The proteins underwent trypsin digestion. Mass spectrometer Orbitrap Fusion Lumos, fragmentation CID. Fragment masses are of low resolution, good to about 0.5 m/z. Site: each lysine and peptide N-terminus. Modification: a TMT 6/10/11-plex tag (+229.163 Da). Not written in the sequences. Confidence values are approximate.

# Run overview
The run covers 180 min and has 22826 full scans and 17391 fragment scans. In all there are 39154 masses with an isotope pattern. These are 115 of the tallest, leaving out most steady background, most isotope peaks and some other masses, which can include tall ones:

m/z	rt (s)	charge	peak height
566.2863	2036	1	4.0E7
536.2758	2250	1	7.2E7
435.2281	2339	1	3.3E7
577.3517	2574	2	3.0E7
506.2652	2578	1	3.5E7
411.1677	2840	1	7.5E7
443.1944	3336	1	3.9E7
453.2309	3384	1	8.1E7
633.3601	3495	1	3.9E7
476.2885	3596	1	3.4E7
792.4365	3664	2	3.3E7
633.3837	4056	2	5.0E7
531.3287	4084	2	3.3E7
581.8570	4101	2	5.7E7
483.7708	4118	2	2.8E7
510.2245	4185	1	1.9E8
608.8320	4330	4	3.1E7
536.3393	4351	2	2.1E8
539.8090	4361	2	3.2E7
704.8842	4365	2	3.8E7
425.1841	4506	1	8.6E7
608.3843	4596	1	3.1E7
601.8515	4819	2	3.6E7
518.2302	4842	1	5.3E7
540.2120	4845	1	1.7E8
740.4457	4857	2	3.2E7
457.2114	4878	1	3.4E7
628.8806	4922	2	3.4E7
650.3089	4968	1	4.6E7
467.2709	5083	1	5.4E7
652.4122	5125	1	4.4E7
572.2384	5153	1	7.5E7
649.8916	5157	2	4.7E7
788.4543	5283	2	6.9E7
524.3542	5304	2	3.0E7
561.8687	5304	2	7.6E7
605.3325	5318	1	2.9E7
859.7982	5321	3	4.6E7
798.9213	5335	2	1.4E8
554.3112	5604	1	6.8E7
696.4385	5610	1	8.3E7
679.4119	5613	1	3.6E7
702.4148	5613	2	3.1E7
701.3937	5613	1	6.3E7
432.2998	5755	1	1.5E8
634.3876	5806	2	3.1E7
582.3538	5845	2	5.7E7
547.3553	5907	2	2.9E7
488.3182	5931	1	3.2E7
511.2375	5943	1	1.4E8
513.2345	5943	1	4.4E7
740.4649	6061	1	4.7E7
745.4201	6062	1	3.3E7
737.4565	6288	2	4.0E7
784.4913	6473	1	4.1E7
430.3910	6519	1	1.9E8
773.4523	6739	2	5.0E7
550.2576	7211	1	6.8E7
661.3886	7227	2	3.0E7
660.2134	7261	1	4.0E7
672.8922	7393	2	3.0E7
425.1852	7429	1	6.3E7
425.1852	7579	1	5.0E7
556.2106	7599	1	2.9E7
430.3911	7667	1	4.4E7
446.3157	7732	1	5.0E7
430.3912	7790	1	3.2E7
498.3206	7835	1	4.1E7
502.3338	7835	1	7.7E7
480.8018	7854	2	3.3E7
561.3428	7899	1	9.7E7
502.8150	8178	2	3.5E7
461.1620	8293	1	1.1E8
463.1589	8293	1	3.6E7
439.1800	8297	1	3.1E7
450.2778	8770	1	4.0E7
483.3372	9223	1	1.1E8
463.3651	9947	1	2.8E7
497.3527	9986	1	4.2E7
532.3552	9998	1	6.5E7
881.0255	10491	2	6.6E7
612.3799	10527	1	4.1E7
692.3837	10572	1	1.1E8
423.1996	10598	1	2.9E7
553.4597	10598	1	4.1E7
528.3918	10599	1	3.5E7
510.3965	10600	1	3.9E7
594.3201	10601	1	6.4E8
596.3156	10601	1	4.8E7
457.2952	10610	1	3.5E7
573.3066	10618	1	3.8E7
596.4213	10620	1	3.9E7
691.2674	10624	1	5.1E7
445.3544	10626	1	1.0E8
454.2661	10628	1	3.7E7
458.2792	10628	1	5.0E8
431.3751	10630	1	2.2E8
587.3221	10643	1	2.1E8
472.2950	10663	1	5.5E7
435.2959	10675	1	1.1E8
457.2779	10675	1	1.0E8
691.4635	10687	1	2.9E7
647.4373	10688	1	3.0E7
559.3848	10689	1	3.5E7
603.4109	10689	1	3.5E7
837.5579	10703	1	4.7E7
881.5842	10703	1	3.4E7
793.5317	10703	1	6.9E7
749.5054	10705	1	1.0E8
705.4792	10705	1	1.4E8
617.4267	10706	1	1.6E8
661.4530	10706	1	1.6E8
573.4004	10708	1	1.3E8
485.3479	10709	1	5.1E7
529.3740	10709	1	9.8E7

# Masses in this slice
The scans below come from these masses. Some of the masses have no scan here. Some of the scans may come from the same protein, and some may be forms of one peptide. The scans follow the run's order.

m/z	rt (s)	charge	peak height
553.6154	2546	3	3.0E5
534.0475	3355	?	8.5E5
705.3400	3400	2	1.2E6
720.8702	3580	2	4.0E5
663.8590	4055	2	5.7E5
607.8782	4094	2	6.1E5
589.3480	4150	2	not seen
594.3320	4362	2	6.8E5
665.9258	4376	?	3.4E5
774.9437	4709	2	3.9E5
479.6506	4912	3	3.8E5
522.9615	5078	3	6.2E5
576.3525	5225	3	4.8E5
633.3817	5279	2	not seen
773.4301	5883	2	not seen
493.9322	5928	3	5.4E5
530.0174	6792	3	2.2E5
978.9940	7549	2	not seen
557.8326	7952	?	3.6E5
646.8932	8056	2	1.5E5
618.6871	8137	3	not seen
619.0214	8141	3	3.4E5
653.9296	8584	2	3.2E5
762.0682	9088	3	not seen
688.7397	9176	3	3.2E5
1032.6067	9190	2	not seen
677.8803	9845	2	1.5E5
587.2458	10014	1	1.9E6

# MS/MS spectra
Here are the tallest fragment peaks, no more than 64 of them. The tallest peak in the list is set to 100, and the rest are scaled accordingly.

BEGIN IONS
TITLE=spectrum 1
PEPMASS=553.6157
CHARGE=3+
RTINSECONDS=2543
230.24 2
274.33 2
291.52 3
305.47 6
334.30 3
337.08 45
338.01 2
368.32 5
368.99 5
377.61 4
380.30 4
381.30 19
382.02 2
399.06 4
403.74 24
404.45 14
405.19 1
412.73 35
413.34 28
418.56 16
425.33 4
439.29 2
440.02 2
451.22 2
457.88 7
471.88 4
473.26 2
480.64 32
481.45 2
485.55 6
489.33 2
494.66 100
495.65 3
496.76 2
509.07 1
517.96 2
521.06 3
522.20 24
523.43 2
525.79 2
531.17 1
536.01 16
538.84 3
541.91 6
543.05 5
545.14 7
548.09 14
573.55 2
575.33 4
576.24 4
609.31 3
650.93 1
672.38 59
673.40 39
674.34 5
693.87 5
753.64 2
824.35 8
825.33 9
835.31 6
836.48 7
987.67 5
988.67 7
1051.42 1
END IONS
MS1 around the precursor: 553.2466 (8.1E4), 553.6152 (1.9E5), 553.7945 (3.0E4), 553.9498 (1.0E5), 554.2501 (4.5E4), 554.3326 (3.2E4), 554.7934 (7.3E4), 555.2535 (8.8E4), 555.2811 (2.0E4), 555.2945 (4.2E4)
Proposed sequence: HEIGSAYPGDEVR
How sure: secure
Assigned peaks: {"y6++": 337.08, "b6-H2O++": 403.74, "b6++": 412.73, "y7++": 418.56, "b7++": 494.66, "y10++": 525.79, "y5": 575.33, "b3": 609.31, "y6": 672.38, "b6": 824.35, "y7": 835.31}

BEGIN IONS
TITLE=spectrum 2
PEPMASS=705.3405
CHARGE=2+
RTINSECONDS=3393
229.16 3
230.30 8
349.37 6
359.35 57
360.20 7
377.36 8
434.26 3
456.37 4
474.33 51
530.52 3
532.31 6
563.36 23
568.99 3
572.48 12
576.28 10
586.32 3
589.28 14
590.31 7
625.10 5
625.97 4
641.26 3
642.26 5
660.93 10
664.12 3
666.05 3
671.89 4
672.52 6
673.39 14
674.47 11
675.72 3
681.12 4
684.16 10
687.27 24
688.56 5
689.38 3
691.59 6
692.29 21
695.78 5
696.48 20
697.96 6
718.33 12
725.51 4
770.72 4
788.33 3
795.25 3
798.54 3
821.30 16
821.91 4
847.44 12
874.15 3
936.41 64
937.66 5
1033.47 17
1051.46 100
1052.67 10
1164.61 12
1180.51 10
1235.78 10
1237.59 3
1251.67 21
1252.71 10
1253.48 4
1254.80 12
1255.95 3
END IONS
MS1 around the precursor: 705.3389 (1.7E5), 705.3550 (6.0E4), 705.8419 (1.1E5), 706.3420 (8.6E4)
Proposed sequence: FGEEEDDIAR
How sure: secure
Assigned peaks: {"y2-NH3": 229.16, "a1": 349.37, "y3": 359.35, "y3 13C": 360.20, "b1": 377.36, "b2": 434.26, "y4-H2O": 456.37, "y4": 474.33, "b3": 563.36, "y5": 589.28, "y5 13C": 590.31, "b4": 692.29, "parent-H2O++": 696.48, "y6": 718.33, "b5": 821.30, "y7": 847.44, "b6": 936.41, "y9": 1033.47, "b7": 1051.46, "b8": 1164.61}

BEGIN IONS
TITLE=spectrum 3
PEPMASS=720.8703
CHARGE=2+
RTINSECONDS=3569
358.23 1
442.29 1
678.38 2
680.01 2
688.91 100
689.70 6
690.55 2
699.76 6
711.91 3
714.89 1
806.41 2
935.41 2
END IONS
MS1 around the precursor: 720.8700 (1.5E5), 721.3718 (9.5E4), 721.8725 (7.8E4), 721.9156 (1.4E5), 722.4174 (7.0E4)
Proposed sequence: QATFEEM(ox)IAR
How sure: probable
Assigned peaks: {"b1": 358.23, "parent-H2O++": 711.91, "b5": 806.41, "b6": 935.41}

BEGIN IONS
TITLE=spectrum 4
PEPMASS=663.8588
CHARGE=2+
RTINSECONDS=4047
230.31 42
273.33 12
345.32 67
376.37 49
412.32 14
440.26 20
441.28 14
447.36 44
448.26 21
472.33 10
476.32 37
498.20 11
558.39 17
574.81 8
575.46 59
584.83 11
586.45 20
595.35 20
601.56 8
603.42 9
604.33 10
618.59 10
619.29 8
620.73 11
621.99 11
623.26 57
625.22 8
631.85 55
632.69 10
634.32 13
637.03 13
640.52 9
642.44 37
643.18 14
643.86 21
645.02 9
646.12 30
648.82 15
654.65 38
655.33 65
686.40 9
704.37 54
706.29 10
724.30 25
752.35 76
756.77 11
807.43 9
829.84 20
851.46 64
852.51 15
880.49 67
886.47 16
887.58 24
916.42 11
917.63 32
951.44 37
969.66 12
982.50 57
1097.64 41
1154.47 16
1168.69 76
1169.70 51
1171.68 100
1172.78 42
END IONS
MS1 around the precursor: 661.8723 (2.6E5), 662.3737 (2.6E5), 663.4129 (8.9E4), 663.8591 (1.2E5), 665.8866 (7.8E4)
Proposed sequence: DMFEQAK
How sure: secure
Assigned peaks: {"b1": 345.32, "y1": 376.37, "y2": 447.36, "b2": 476.32, "y3-NH3": 558.39, "y3": 575.46, "a3": 595.35, "b3": 623.26, "parent-H2O++": 654.65, "y4-H2O": 686.40, "y4": 704.37, "b4": 752.35, "y5": 851.46, "y5 13C": 852.51, "b5": 880.49, "b6": 951.44, "y6": 982.50}

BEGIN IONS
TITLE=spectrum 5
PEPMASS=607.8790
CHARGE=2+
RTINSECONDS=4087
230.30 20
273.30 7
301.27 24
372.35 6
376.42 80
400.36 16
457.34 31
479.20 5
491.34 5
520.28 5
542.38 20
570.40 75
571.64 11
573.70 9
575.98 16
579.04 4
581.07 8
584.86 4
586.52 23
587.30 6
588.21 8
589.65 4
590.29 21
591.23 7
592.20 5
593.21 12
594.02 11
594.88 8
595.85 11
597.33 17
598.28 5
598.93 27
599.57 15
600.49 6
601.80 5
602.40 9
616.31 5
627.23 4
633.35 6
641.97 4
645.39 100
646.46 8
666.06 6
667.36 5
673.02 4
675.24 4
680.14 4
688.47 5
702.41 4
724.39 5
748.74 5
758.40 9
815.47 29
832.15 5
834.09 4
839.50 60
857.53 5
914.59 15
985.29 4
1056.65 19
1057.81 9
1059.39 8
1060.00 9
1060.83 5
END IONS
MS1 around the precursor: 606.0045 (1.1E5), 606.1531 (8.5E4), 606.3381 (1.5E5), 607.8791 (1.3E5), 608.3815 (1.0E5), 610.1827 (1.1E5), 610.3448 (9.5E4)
Proposed sequence: AVGLPGDK
How sure: secure
Assigned peaks: {"a1": 273.30, "b1": 301.27, "a2": 372.35, "y1": 376.42, "b2": 400.36, "b3": 457.34, "y2": 491.34, "a4": 542.38, "b4": 570.40, "parent-H2O++": 598.93, "y4": 645.39, "y4 13C": 646.46, "b5": 667.36, "b6": 724.39, "y5": 758.40, "y6": 815.47, "b7": 839.50, "y7": 914.59}

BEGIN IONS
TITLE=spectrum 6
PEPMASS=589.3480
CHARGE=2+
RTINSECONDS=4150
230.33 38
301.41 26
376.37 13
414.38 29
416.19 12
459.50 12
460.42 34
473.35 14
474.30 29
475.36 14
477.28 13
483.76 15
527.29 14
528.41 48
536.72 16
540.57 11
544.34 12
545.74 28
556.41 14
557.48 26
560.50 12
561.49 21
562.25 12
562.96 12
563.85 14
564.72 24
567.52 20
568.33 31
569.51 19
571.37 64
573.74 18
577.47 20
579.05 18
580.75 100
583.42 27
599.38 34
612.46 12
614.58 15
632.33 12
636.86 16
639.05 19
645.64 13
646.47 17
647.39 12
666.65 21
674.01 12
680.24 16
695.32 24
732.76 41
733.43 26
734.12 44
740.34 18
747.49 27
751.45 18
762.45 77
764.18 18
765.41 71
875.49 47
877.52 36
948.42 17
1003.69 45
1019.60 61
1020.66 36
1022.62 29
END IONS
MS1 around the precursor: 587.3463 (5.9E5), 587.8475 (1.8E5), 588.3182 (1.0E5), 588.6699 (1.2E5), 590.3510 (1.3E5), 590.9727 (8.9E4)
Proposed sequence: ALNAYLQR
How sure: secure
Assigned peaks: {"b2": 414.38, "y3": 416.19, "b3": 528.41, "parent-H2O++": 580.75, "b4": 599.38, "b5": 762.45, "b6": 875.49, "y7": 877.52, "b7": 1003.69}

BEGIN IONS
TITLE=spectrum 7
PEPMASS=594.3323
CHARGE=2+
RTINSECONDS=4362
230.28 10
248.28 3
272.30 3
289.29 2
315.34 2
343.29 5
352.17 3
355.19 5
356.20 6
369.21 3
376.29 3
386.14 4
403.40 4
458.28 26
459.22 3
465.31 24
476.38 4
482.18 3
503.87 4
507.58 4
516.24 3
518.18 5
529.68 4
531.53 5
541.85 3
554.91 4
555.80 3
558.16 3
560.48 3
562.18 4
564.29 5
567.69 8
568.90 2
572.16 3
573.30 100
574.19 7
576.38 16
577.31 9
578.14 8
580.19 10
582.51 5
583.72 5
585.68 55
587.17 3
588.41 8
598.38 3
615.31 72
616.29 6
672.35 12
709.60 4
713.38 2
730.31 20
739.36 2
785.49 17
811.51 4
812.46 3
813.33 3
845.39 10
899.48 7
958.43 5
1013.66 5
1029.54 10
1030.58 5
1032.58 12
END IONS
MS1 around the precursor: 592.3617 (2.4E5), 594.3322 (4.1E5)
Proposed sequence: LDDVLNNR
How sure: secure
Assigned peaks: {"y2": 289.29, "a1": 315.34, "b1": 343.29, "y3-NH3": 386.14, "b2": 458.28, "b2 13C": 459.22, "y4": 516.24, "b3": 573.30, "b3 13C": 574.19, "parent-H2O++": 585.68, "y5-NH3": 598.38, "y5": 615.31, "y5 13C": 616.29, "b4": 672.35, "y6-NH3": 713.38, "y6": 730.31, "b5": 785.49, "y7": 845.39, "b6": 899.48, "b7": 1013.66}

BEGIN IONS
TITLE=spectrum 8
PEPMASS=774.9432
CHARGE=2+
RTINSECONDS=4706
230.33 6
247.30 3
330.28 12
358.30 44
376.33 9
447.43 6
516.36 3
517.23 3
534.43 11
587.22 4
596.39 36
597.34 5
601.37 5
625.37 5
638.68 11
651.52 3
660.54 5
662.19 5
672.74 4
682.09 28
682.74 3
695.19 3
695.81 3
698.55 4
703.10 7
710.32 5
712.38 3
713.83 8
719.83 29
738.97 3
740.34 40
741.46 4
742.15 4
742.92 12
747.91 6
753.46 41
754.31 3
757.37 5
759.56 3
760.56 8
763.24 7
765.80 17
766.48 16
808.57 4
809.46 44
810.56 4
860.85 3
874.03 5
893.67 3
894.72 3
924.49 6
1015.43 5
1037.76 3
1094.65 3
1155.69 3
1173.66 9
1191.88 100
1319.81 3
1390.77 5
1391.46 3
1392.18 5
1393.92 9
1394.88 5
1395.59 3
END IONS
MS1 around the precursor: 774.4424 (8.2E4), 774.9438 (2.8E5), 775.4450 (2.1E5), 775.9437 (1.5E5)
Proposed sequence: QPGLDFQSAK
How sure: secure
Assigned peaks: {"a1": 330.28, "b1": 358.30, "y1": 376.33, "y2": 447.43, "y3-H2O": 516.36, "y3": 534.43, "y9++": 596.39, "b4": 625.37, "b5": 740.34, "b5 13C": 741.46, "parent-H2O++": 765.80, "y5": 809.46, "y5 13C": 810.56, "y6": 924.49, "b7": 1015.43, "y7": 1037.76, "y8": 1094.65, "b9-H2O": 1155.69, "b9": 1173.66, "y9": 1191.88}

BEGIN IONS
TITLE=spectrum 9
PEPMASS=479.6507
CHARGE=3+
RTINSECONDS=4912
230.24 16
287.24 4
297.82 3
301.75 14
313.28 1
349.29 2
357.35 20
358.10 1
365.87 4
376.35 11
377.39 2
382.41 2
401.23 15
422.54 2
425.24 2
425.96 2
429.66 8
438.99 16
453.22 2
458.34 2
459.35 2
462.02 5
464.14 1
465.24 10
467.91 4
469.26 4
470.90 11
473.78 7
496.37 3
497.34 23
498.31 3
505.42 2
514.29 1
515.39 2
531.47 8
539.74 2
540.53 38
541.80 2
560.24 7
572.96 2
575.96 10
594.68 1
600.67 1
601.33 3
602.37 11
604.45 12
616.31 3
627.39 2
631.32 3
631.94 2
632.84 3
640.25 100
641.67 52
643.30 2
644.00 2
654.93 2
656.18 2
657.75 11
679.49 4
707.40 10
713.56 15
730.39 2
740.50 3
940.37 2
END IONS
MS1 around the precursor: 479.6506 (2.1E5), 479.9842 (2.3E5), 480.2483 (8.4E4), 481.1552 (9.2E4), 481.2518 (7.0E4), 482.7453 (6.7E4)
Proposed sequence: GPIPLPTRK
How sure: secure
Assigned peaks: {"b1": 287.24, "b4++": 297.82, "y4++": 365.87, "y1": 376.35, "y1 13C": 377.39, "a3": 469.26, "y6++": 470.90, "parent-H2O+++": 473.78, "b3": 497.34, "b3 13C": 498.31, "b8++": 531.47, "y8++": 575.96, "b5": 707.40, "y4-NH3": 713.56, "y4": 730.39}

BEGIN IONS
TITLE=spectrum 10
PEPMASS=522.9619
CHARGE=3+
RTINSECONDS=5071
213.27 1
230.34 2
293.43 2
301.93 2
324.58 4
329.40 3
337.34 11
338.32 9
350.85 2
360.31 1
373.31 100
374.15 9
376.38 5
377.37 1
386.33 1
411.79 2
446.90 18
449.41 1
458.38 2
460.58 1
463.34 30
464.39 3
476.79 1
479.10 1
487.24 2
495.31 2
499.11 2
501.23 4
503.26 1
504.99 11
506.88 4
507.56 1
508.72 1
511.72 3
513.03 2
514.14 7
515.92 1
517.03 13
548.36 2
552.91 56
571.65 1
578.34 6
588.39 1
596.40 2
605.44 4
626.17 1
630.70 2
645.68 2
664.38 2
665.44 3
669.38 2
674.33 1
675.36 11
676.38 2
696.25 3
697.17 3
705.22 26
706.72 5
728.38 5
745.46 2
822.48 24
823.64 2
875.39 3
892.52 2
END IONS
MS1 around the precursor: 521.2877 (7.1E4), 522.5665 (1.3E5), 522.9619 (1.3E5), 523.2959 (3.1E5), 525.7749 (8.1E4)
Proposed sequence: RPFDFPDSK
How sure: secure
Assigned peaks: {"b4++": 373.31, "y1": 376.38, "y1 13C": 377.37, "b5++": 446.90, "y2": 463.34, "y2 13C": 464.39, "b6++": 495.31, "parent-H2O+++": 517.03, "b7++": 552.91, "y3": 578.34, "b8++": 596.40, "y4": 675.36, "y4 13C": 676.38, "b4-NH3": 728.38, "b4": 745.46, "y5": 822.48, "y5 13C": 823.64, "b5": 892.52}

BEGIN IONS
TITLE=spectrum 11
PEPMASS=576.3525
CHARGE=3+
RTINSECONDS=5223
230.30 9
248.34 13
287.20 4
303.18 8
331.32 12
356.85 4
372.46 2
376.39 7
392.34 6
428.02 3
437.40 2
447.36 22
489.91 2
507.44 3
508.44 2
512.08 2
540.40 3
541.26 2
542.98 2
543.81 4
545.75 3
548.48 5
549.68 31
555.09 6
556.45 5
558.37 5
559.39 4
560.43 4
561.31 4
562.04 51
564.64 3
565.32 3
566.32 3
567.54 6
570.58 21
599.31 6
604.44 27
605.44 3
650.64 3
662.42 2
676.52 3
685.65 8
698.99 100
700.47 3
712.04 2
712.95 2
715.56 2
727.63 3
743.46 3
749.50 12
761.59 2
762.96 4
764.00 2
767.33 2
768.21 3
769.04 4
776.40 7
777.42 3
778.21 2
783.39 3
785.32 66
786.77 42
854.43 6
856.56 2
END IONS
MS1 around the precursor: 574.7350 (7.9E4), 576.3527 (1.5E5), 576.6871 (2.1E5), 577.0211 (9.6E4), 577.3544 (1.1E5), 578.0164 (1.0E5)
Proposed sequence: TPGNIAAIRPMK
How sure: secure
Assigned peaks: {"a1 or y3++": 303.18, "b1": 331.32, "y1": 376.39, "y2": 507.44, "parent-H2O+++": 570.58, "b4": 599.31, "y3": 604.44, "y3 13C": 605.44, "y10++": 650.64, "b11++": 676.52, "y11++": 698.99, "b6": 783.39, "b7": 854.43}

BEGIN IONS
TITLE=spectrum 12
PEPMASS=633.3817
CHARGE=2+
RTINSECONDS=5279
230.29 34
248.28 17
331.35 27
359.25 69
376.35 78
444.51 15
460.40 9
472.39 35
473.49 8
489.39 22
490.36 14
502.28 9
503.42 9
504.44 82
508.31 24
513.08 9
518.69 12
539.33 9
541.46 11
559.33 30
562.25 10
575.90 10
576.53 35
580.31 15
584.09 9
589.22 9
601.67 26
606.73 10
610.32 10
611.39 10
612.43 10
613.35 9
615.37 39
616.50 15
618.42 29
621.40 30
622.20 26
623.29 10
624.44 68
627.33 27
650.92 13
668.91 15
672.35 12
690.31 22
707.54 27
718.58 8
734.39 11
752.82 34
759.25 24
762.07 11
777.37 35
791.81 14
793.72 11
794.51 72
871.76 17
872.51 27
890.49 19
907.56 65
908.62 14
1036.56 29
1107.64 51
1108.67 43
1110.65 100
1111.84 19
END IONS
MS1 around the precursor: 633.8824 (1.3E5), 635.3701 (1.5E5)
Proposed sequence: EISMSIK
How sure: secure
Assigned peaks: {"a1": 331.35, "b1": 359.25, "y1": 376.35, "b2": 472.39, "b2 13C": 473.49, "y2": 489.39, "b3": 559.33, "y3": 576.53, "parent-H2O++": 624.44, "b4-H2O": 672.35, "b4": 690.31, "y4": 707.54, "b5": 777.37, "y5": 794.51, "b6-H2O": 872.51, "b6": 890.49, "y6": 907.56, "y6 13C": 908.62}

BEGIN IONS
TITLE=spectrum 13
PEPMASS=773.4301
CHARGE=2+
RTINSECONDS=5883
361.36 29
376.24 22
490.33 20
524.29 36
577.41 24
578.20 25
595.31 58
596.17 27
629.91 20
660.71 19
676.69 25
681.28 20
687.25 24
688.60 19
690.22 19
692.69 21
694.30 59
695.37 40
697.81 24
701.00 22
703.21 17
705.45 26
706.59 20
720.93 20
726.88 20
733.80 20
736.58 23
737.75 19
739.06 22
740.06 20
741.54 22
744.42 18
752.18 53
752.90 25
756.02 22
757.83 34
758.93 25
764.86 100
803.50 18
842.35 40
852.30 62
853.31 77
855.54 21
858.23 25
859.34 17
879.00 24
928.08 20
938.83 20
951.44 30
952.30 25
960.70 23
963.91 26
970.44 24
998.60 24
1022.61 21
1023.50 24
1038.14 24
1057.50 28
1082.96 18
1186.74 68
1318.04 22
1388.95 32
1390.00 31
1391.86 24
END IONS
Proposed sequence: MYAVFQSGGK
How sure: secure
Assigned peaks: {"b1": 361.36, "y1": 376.24, "y3": 490.33, "b2": 524.29, "y4": 577.41, "b3": 595.31, "b3 13C": 596.17, "b4": 694.30, "y5": 705.45, "parent-H2O++": 764.86, "y6": 852.30, "y7": 951.44, "y8": 1022.61}

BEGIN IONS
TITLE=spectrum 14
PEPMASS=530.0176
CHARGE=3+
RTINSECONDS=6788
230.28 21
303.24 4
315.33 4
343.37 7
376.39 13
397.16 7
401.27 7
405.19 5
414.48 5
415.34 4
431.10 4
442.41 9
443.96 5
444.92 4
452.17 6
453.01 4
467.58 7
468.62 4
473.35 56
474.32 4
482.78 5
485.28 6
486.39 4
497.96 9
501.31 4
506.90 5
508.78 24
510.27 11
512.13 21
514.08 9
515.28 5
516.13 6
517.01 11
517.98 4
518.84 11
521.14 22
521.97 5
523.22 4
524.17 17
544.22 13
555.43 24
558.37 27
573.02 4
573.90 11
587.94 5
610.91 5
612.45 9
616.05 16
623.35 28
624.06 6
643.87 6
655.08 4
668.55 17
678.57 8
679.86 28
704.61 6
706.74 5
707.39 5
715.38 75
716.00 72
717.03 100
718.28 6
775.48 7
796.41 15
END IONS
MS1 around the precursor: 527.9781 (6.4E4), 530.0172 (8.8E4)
Proposed sequence: LVLIQYRPK
How sure: secure
Assigned peaks: {"b1": 343.37, "y1": 376.39, "b2": 442.41, "y2": 473.35, "y2 13C": 474.32, "parent-H2O+++": 524.17, "b3": 555.43, "b7++": 558.37, "y7++": 573.90, "y3-NH3": 612.45, "y8++": 623.35, "b4": 668.55}

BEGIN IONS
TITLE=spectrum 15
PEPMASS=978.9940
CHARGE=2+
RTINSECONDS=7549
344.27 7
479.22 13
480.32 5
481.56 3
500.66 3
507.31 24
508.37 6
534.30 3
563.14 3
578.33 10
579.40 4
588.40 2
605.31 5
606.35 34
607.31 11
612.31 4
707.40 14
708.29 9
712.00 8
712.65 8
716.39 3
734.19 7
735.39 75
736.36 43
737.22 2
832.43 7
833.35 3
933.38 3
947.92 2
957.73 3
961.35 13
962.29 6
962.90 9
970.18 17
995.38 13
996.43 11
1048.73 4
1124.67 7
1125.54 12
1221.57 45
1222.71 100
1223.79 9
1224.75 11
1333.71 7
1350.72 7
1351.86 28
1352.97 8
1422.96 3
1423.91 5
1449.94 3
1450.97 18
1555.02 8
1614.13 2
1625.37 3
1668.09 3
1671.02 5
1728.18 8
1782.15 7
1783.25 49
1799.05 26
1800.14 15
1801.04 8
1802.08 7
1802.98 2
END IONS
Proposed sequence: GGYVEPEYVEAMLDR
How sure: probable
Assigned peaks: {"b2": 344.27, "a3": 479.22, "b3": 507.31, "b3 13C": 508.37, "y4": 534.30, "a4": 578.33, "y5": 605.31, "b4": 606.35, "b4 13C": 607.31, "a5": 707.40, "y6-H2O": 716.39, "b5": 735.39, "b5 13C": 736.36, "b6": 832.43, "b7": 961.35, "b7 13C": 962.29, "parent-H2O++": 970.18, "b8": 1124.67, "y9": 1125.54, "y10": 1222.71, "y11-H2O": 1333.71, "y11": 1351.86, "y11 13C": 1352.97, "b11": 1423.91, "y12": 1450.97, "b12": 1555.02, "b13": 1668.09, "y14": 1671.02, "b14": 1783.25}

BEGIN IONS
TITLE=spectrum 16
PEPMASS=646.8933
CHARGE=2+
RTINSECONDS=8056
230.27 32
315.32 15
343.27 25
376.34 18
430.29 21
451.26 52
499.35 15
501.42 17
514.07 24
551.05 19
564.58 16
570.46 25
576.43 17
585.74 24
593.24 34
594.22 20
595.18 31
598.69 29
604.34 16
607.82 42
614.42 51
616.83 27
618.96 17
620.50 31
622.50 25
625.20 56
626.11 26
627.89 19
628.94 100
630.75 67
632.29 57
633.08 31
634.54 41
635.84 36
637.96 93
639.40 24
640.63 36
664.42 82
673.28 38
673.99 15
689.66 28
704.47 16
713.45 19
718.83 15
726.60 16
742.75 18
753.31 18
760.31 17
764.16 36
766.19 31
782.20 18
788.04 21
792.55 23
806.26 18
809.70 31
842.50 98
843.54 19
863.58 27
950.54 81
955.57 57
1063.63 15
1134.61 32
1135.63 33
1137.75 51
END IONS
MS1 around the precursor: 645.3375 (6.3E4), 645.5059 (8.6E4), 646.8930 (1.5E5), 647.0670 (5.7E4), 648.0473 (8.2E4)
Proposed sequence: LSALVEIYR
How sure: secure
Assigned peaks: {"a1": 315.32, "b1": 343.27, "b2": 430.29, "y3": 451.26, "b3": 501.42, "b4": 614.42, "parent-H2O++": 637.96, "b5": 713.45, "y6": 792.55, "b6": 842.50, "b6 13C": 843.54, "y7": 863.58, "y8": 950.54, "b7": 955.57}

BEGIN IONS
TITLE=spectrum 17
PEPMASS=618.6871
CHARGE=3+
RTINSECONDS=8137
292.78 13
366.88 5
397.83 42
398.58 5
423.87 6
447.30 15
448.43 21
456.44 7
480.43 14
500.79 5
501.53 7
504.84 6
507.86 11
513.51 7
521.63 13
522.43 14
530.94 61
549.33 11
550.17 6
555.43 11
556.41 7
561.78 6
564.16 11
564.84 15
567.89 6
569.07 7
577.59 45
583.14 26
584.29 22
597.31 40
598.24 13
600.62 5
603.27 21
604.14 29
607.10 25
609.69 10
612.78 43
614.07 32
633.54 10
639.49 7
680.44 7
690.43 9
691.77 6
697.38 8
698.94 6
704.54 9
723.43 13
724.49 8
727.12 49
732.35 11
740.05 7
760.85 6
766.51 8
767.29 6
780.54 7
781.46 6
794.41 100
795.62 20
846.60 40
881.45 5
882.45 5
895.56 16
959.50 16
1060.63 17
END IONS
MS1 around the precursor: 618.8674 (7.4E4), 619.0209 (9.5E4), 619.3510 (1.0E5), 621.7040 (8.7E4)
Proposed sequence: ILFENLTPLHANSR
How sure: secure
Assigned peaks: {"y5++": 292.78, "y7++": 397.83, "y4": 447.30, "y8++": 448.43, "b2": 456.44, "b7++": 530.94, "y10++": 561.78, "b3": 603.27, "parent-H2O+++": 612.78, "y6-NH3": 680.44, "y6": 697.38, "b10++ or a4": 704.54, "b4": 732.35, "b11++": 740.05, "y7": 794.41, "b5": 846.60, "y8": 895.56, "b6": 959.50, "b7": 1060.63}

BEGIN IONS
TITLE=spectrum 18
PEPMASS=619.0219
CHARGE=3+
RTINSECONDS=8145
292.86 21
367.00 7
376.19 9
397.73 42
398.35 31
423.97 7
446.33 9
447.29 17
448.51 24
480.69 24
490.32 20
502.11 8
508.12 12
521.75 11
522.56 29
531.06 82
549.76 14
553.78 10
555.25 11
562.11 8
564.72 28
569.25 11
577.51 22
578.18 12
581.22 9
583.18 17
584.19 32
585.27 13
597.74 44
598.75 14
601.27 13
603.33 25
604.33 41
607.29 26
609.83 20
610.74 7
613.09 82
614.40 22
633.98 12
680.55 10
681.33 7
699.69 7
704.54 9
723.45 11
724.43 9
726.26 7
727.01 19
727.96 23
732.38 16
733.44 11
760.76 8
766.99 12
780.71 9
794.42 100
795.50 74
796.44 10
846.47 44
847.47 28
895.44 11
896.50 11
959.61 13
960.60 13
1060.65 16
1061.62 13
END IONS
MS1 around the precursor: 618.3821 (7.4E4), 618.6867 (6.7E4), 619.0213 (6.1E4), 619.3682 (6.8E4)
Proposed sequence: ILFENLTPLHANSR as its M+1 isotope
How sure: secure
Assigned peaks: {"y3": 376.19, "y7++": 397.73, "b5++": 423.97, "y4": 447.29, "y8++": 448.51, "b7++": 531.06, "y10++": 562.11, "y5": 584.19, "y5 13C": 585.27, "b3": 603.33, "parent-H2O+++": 613.09, "y12++": 699.69, "b10++": 704.54, "b4": 732.38, "y7": 794.42, "b5": 846.47, "b5 13C": 847.47, "y8": 895.44, "b6": 959.61, "b7": 1060.65, "b7 13C": 1061.62}

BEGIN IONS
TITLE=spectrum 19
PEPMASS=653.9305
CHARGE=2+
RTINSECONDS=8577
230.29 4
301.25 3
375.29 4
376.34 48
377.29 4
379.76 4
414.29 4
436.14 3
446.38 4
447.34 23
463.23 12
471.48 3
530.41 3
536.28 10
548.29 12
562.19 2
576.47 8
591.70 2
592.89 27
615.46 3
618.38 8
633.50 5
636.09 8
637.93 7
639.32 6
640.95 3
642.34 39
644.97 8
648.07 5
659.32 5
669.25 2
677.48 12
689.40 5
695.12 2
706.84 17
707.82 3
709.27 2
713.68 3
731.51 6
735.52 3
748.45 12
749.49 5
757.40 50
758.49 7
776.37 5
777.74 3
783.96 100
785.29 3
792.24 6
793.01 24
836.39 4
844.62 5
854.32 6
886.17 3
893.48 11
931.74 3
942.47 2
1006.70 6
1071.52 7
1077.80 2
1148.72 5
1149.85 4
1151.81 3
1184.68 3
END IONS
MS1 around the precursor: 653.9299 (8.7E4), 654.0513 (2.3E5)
Proposed sequence: AIGFLLSK
How sure: secure
Assigned peaks: {"b1": 301.25, "y1": 376.34, "y1 13C": 377.29, "b2": 414.29, "y2-NH3": 446.38, "y6++": 447.34, "y2": 463.23, "b3": 471.48, "y3": 576.47, "b4": 618.38, "parent-H2O++": 644.97, "b5": 731.51, "b6": 844.62, "y6": 893.48, "b7": 931.74, "y7": 1006.70}

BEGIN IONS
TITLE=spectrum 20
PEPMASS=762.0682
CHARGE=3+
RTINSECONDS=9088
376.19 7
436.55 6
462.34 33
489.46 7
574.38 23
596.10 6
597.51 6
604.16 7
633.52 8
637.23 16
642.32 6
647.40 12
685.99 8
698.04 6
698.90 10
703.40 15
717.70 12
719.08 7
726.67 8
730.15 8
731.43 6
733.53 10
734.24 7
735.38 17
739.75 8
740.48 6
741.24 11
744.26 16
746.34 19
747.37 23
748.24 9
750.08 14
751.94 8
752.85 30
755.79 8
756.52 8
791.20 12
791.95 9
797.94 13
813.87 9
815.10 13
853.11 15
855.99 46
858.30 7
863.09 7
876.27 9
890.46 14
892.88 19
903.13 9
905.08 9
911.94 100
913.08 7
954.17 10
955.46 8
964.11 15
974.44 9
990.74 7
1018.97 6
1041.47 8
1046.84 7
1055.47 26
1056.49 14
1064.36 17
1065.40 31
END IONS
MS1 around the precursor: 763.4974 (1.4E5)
Proposed sequence: QTDELTGLSSLVVLDSAER + a sodium ion in place of a proton (+21.982 Da) (site open)
How sure: outside chance
Assigned peaks: {"y4": 462.34, "b3": 574.38, "b4": 703.40, "y14++": 735.38, "y16++": 855.99, "b15-H2O++": 903.13, "b15++": 911.94, "y18++": 964.11, "b7": 974.44, "b18++": 1055.47}

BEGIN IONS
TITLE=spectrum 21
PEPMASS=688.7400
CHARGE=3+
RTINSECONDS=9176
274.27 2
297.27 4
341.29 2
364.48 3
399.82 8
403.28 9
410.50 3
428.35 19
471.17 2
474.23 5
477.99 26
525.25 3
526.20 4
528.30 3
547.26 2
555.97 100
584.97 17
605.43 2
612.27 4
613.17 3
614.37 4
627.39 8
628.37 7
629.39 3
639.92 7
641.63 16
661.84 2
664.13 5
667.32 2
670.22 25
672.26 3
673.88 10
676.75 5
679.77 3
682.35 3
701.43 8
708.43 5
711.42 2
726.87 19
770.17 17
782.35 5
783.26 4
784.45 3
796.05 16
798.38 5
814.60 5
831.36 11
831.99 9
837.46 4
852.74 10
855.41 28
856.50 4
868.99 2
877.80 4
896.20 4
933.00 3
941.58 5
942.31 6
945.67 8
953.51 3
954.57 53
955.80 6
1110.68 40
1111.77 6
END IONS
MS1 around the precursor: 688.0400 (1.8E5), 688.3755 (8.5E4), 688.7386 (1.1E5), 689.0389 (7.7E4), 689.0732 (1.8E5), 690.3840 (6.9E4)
Proposed sequence: VVADIAGVPAQINIAEVR
How sure: secure
Assigned peaks: {"y2": 274.27, "y3": 403.28, "b2": 428.35, "y4": 474.23, "b8++": 477.99, "y10++": 555.97, "y11++": 605.43, "b4": 614.37, "y6": 701.43, "b14++": 796.05, "y7": 814.60, "b15++": 831.36, "b7": 855.41, "b7 13C": 856.50, "b17++": 945.67, "b8": 954.57, "y10": 1110.68, "y10 13C": 1111.77}

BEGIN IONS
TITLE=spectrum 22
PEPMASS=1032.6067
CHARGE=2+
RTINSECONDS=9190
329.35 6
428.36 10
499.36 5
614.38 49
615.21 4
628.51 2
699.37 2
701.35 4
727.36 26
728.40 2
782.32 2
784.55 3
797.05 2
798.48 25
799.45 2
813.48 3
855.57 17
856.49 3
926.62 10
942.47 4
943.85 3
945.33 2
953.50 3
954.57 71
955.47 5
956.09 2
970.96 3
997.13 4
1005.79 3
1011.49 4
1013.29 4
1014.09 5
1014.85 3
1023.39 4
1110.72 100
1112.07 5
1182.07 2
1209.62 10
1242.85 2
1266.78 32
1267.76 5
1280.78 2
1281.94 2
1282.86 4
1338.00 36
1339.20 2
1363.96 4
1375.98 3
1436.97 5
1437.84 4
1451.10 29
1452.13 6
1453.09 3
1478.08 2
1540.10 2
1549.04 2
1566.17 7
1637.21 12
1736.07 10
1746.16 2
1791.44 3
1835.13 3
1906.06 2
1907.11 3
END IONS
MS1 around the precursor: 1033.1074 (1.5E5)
The same neutral mass as scan 21, in a different charge state and at about the same time. Shared peaks include that scan's b2, b4, b7, b8, y6 and y10.
Proposed sequence: VVADIAGVPAQINIAEVR
How sure: secure
Assigned peaks: {"b1": 329.35, "b2": 428.36, "b3": 499.36, "b4": 614.38, "b4 13C": 615.21, "a5": 699.37, "y6": 701.35, "b5": 727.36, "b5 13C": 728.40, "b6": 798.48, "b6 13C": 799.45, "b7": 855.57, "b7 13C": 856.49, "a8": 926.62, "y8": 942.47, "b8": 954.57, "b8 13C": 955.47, "y10": 1110.72, "y11": 1209.62, "y12": 1266.78, "y12 13C": 1267.76, "y13": 1338.00, "b12": 1363.96, "y14": 1451.10, "y14 13C": 1452.13, "b13": 1478.08, "y16": 1637.21, "y17": 1736.07}

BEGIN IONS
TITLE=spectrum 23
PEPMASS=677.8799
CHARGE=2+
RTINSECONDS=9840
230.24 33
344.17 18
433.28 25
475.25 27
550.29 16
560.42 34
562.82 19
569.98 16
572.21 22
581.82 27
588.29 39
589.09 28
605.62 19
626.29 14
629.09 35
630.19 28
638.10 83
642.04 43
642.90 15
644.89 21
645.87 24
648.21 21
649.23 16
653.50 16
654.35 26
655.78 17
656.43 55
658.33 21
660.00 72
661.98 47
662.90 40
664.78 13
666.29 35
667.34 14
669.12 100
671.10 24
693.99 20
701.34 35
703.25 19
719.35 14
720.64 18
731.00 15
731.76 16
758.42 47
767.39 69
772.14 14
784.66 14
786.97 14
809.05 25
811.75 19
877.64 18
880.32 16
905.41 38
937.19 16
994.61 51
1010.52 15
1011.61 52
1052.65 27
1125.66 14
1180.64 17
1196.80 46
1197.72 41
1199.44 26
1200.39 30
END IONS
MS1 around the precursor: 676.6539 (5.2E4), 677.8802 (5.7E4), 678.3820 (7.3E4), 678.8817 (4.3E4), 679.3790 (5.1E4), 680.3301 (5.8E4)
Proposed sequence: MNILGFFQR
How sure: secure
Assigned peaks: {"y3-NH3": 433.28, "b2": 475.25, "a3": 560.42, "b3": 588.29, "y5": 654.35, "parent-H2O++": 669.12, "b4": 701.34, "b5": 758.42, "y6": 767.39, "y7": 880.32, "b6": 905.41, "y8": 994.61, "b7": 1052.65, "b8": 1180.64}

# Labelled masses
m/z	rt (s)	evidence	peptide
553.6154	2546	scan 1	HEIGSAYPGDEVR
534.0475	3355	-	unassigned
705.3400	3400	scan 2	FGEEEDDIAR
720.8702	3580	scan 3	QATFEEM(ox)IAR
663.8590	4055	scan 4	DMFEQAK
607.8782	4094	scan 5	AVGLPGDK
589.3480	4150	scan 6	ALNAYLQR
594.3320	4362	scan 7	LDDVLNNR
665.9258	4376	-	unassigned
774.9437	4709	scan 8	QPGLDFQSAK
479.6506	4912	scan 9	GPIPLPTRK
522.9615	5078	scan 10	RPFDFPDSK
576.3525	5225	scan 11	TPGNIAAIRPMK
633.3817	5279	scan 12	EISMSIK
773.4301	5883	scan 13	MYAVFQSGGK
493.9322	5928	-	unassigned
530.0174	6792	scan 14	LVLIQYRPK
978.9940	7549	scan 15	GGYVEPEYVEAMLDR
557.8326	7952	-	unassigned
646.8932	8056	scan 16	LSALVEIYR
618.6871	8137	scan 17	ILFENLTPLHANSR
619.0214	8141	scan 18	ILFENLTPLHANSR as its M+1 isotope
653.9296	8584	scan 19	AIGFLLSK
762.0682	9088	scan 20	QTDELTGLSSLVVLDSAER plus a sodium ion in place of a proton (+21.982 Da), site not determined (only a guess)
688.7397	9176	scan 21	VVADIAGVPAQINIAEVR
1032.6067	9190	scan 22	VVADIAGVPAQINIAEVR
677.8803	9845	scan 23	MNILGFFQR
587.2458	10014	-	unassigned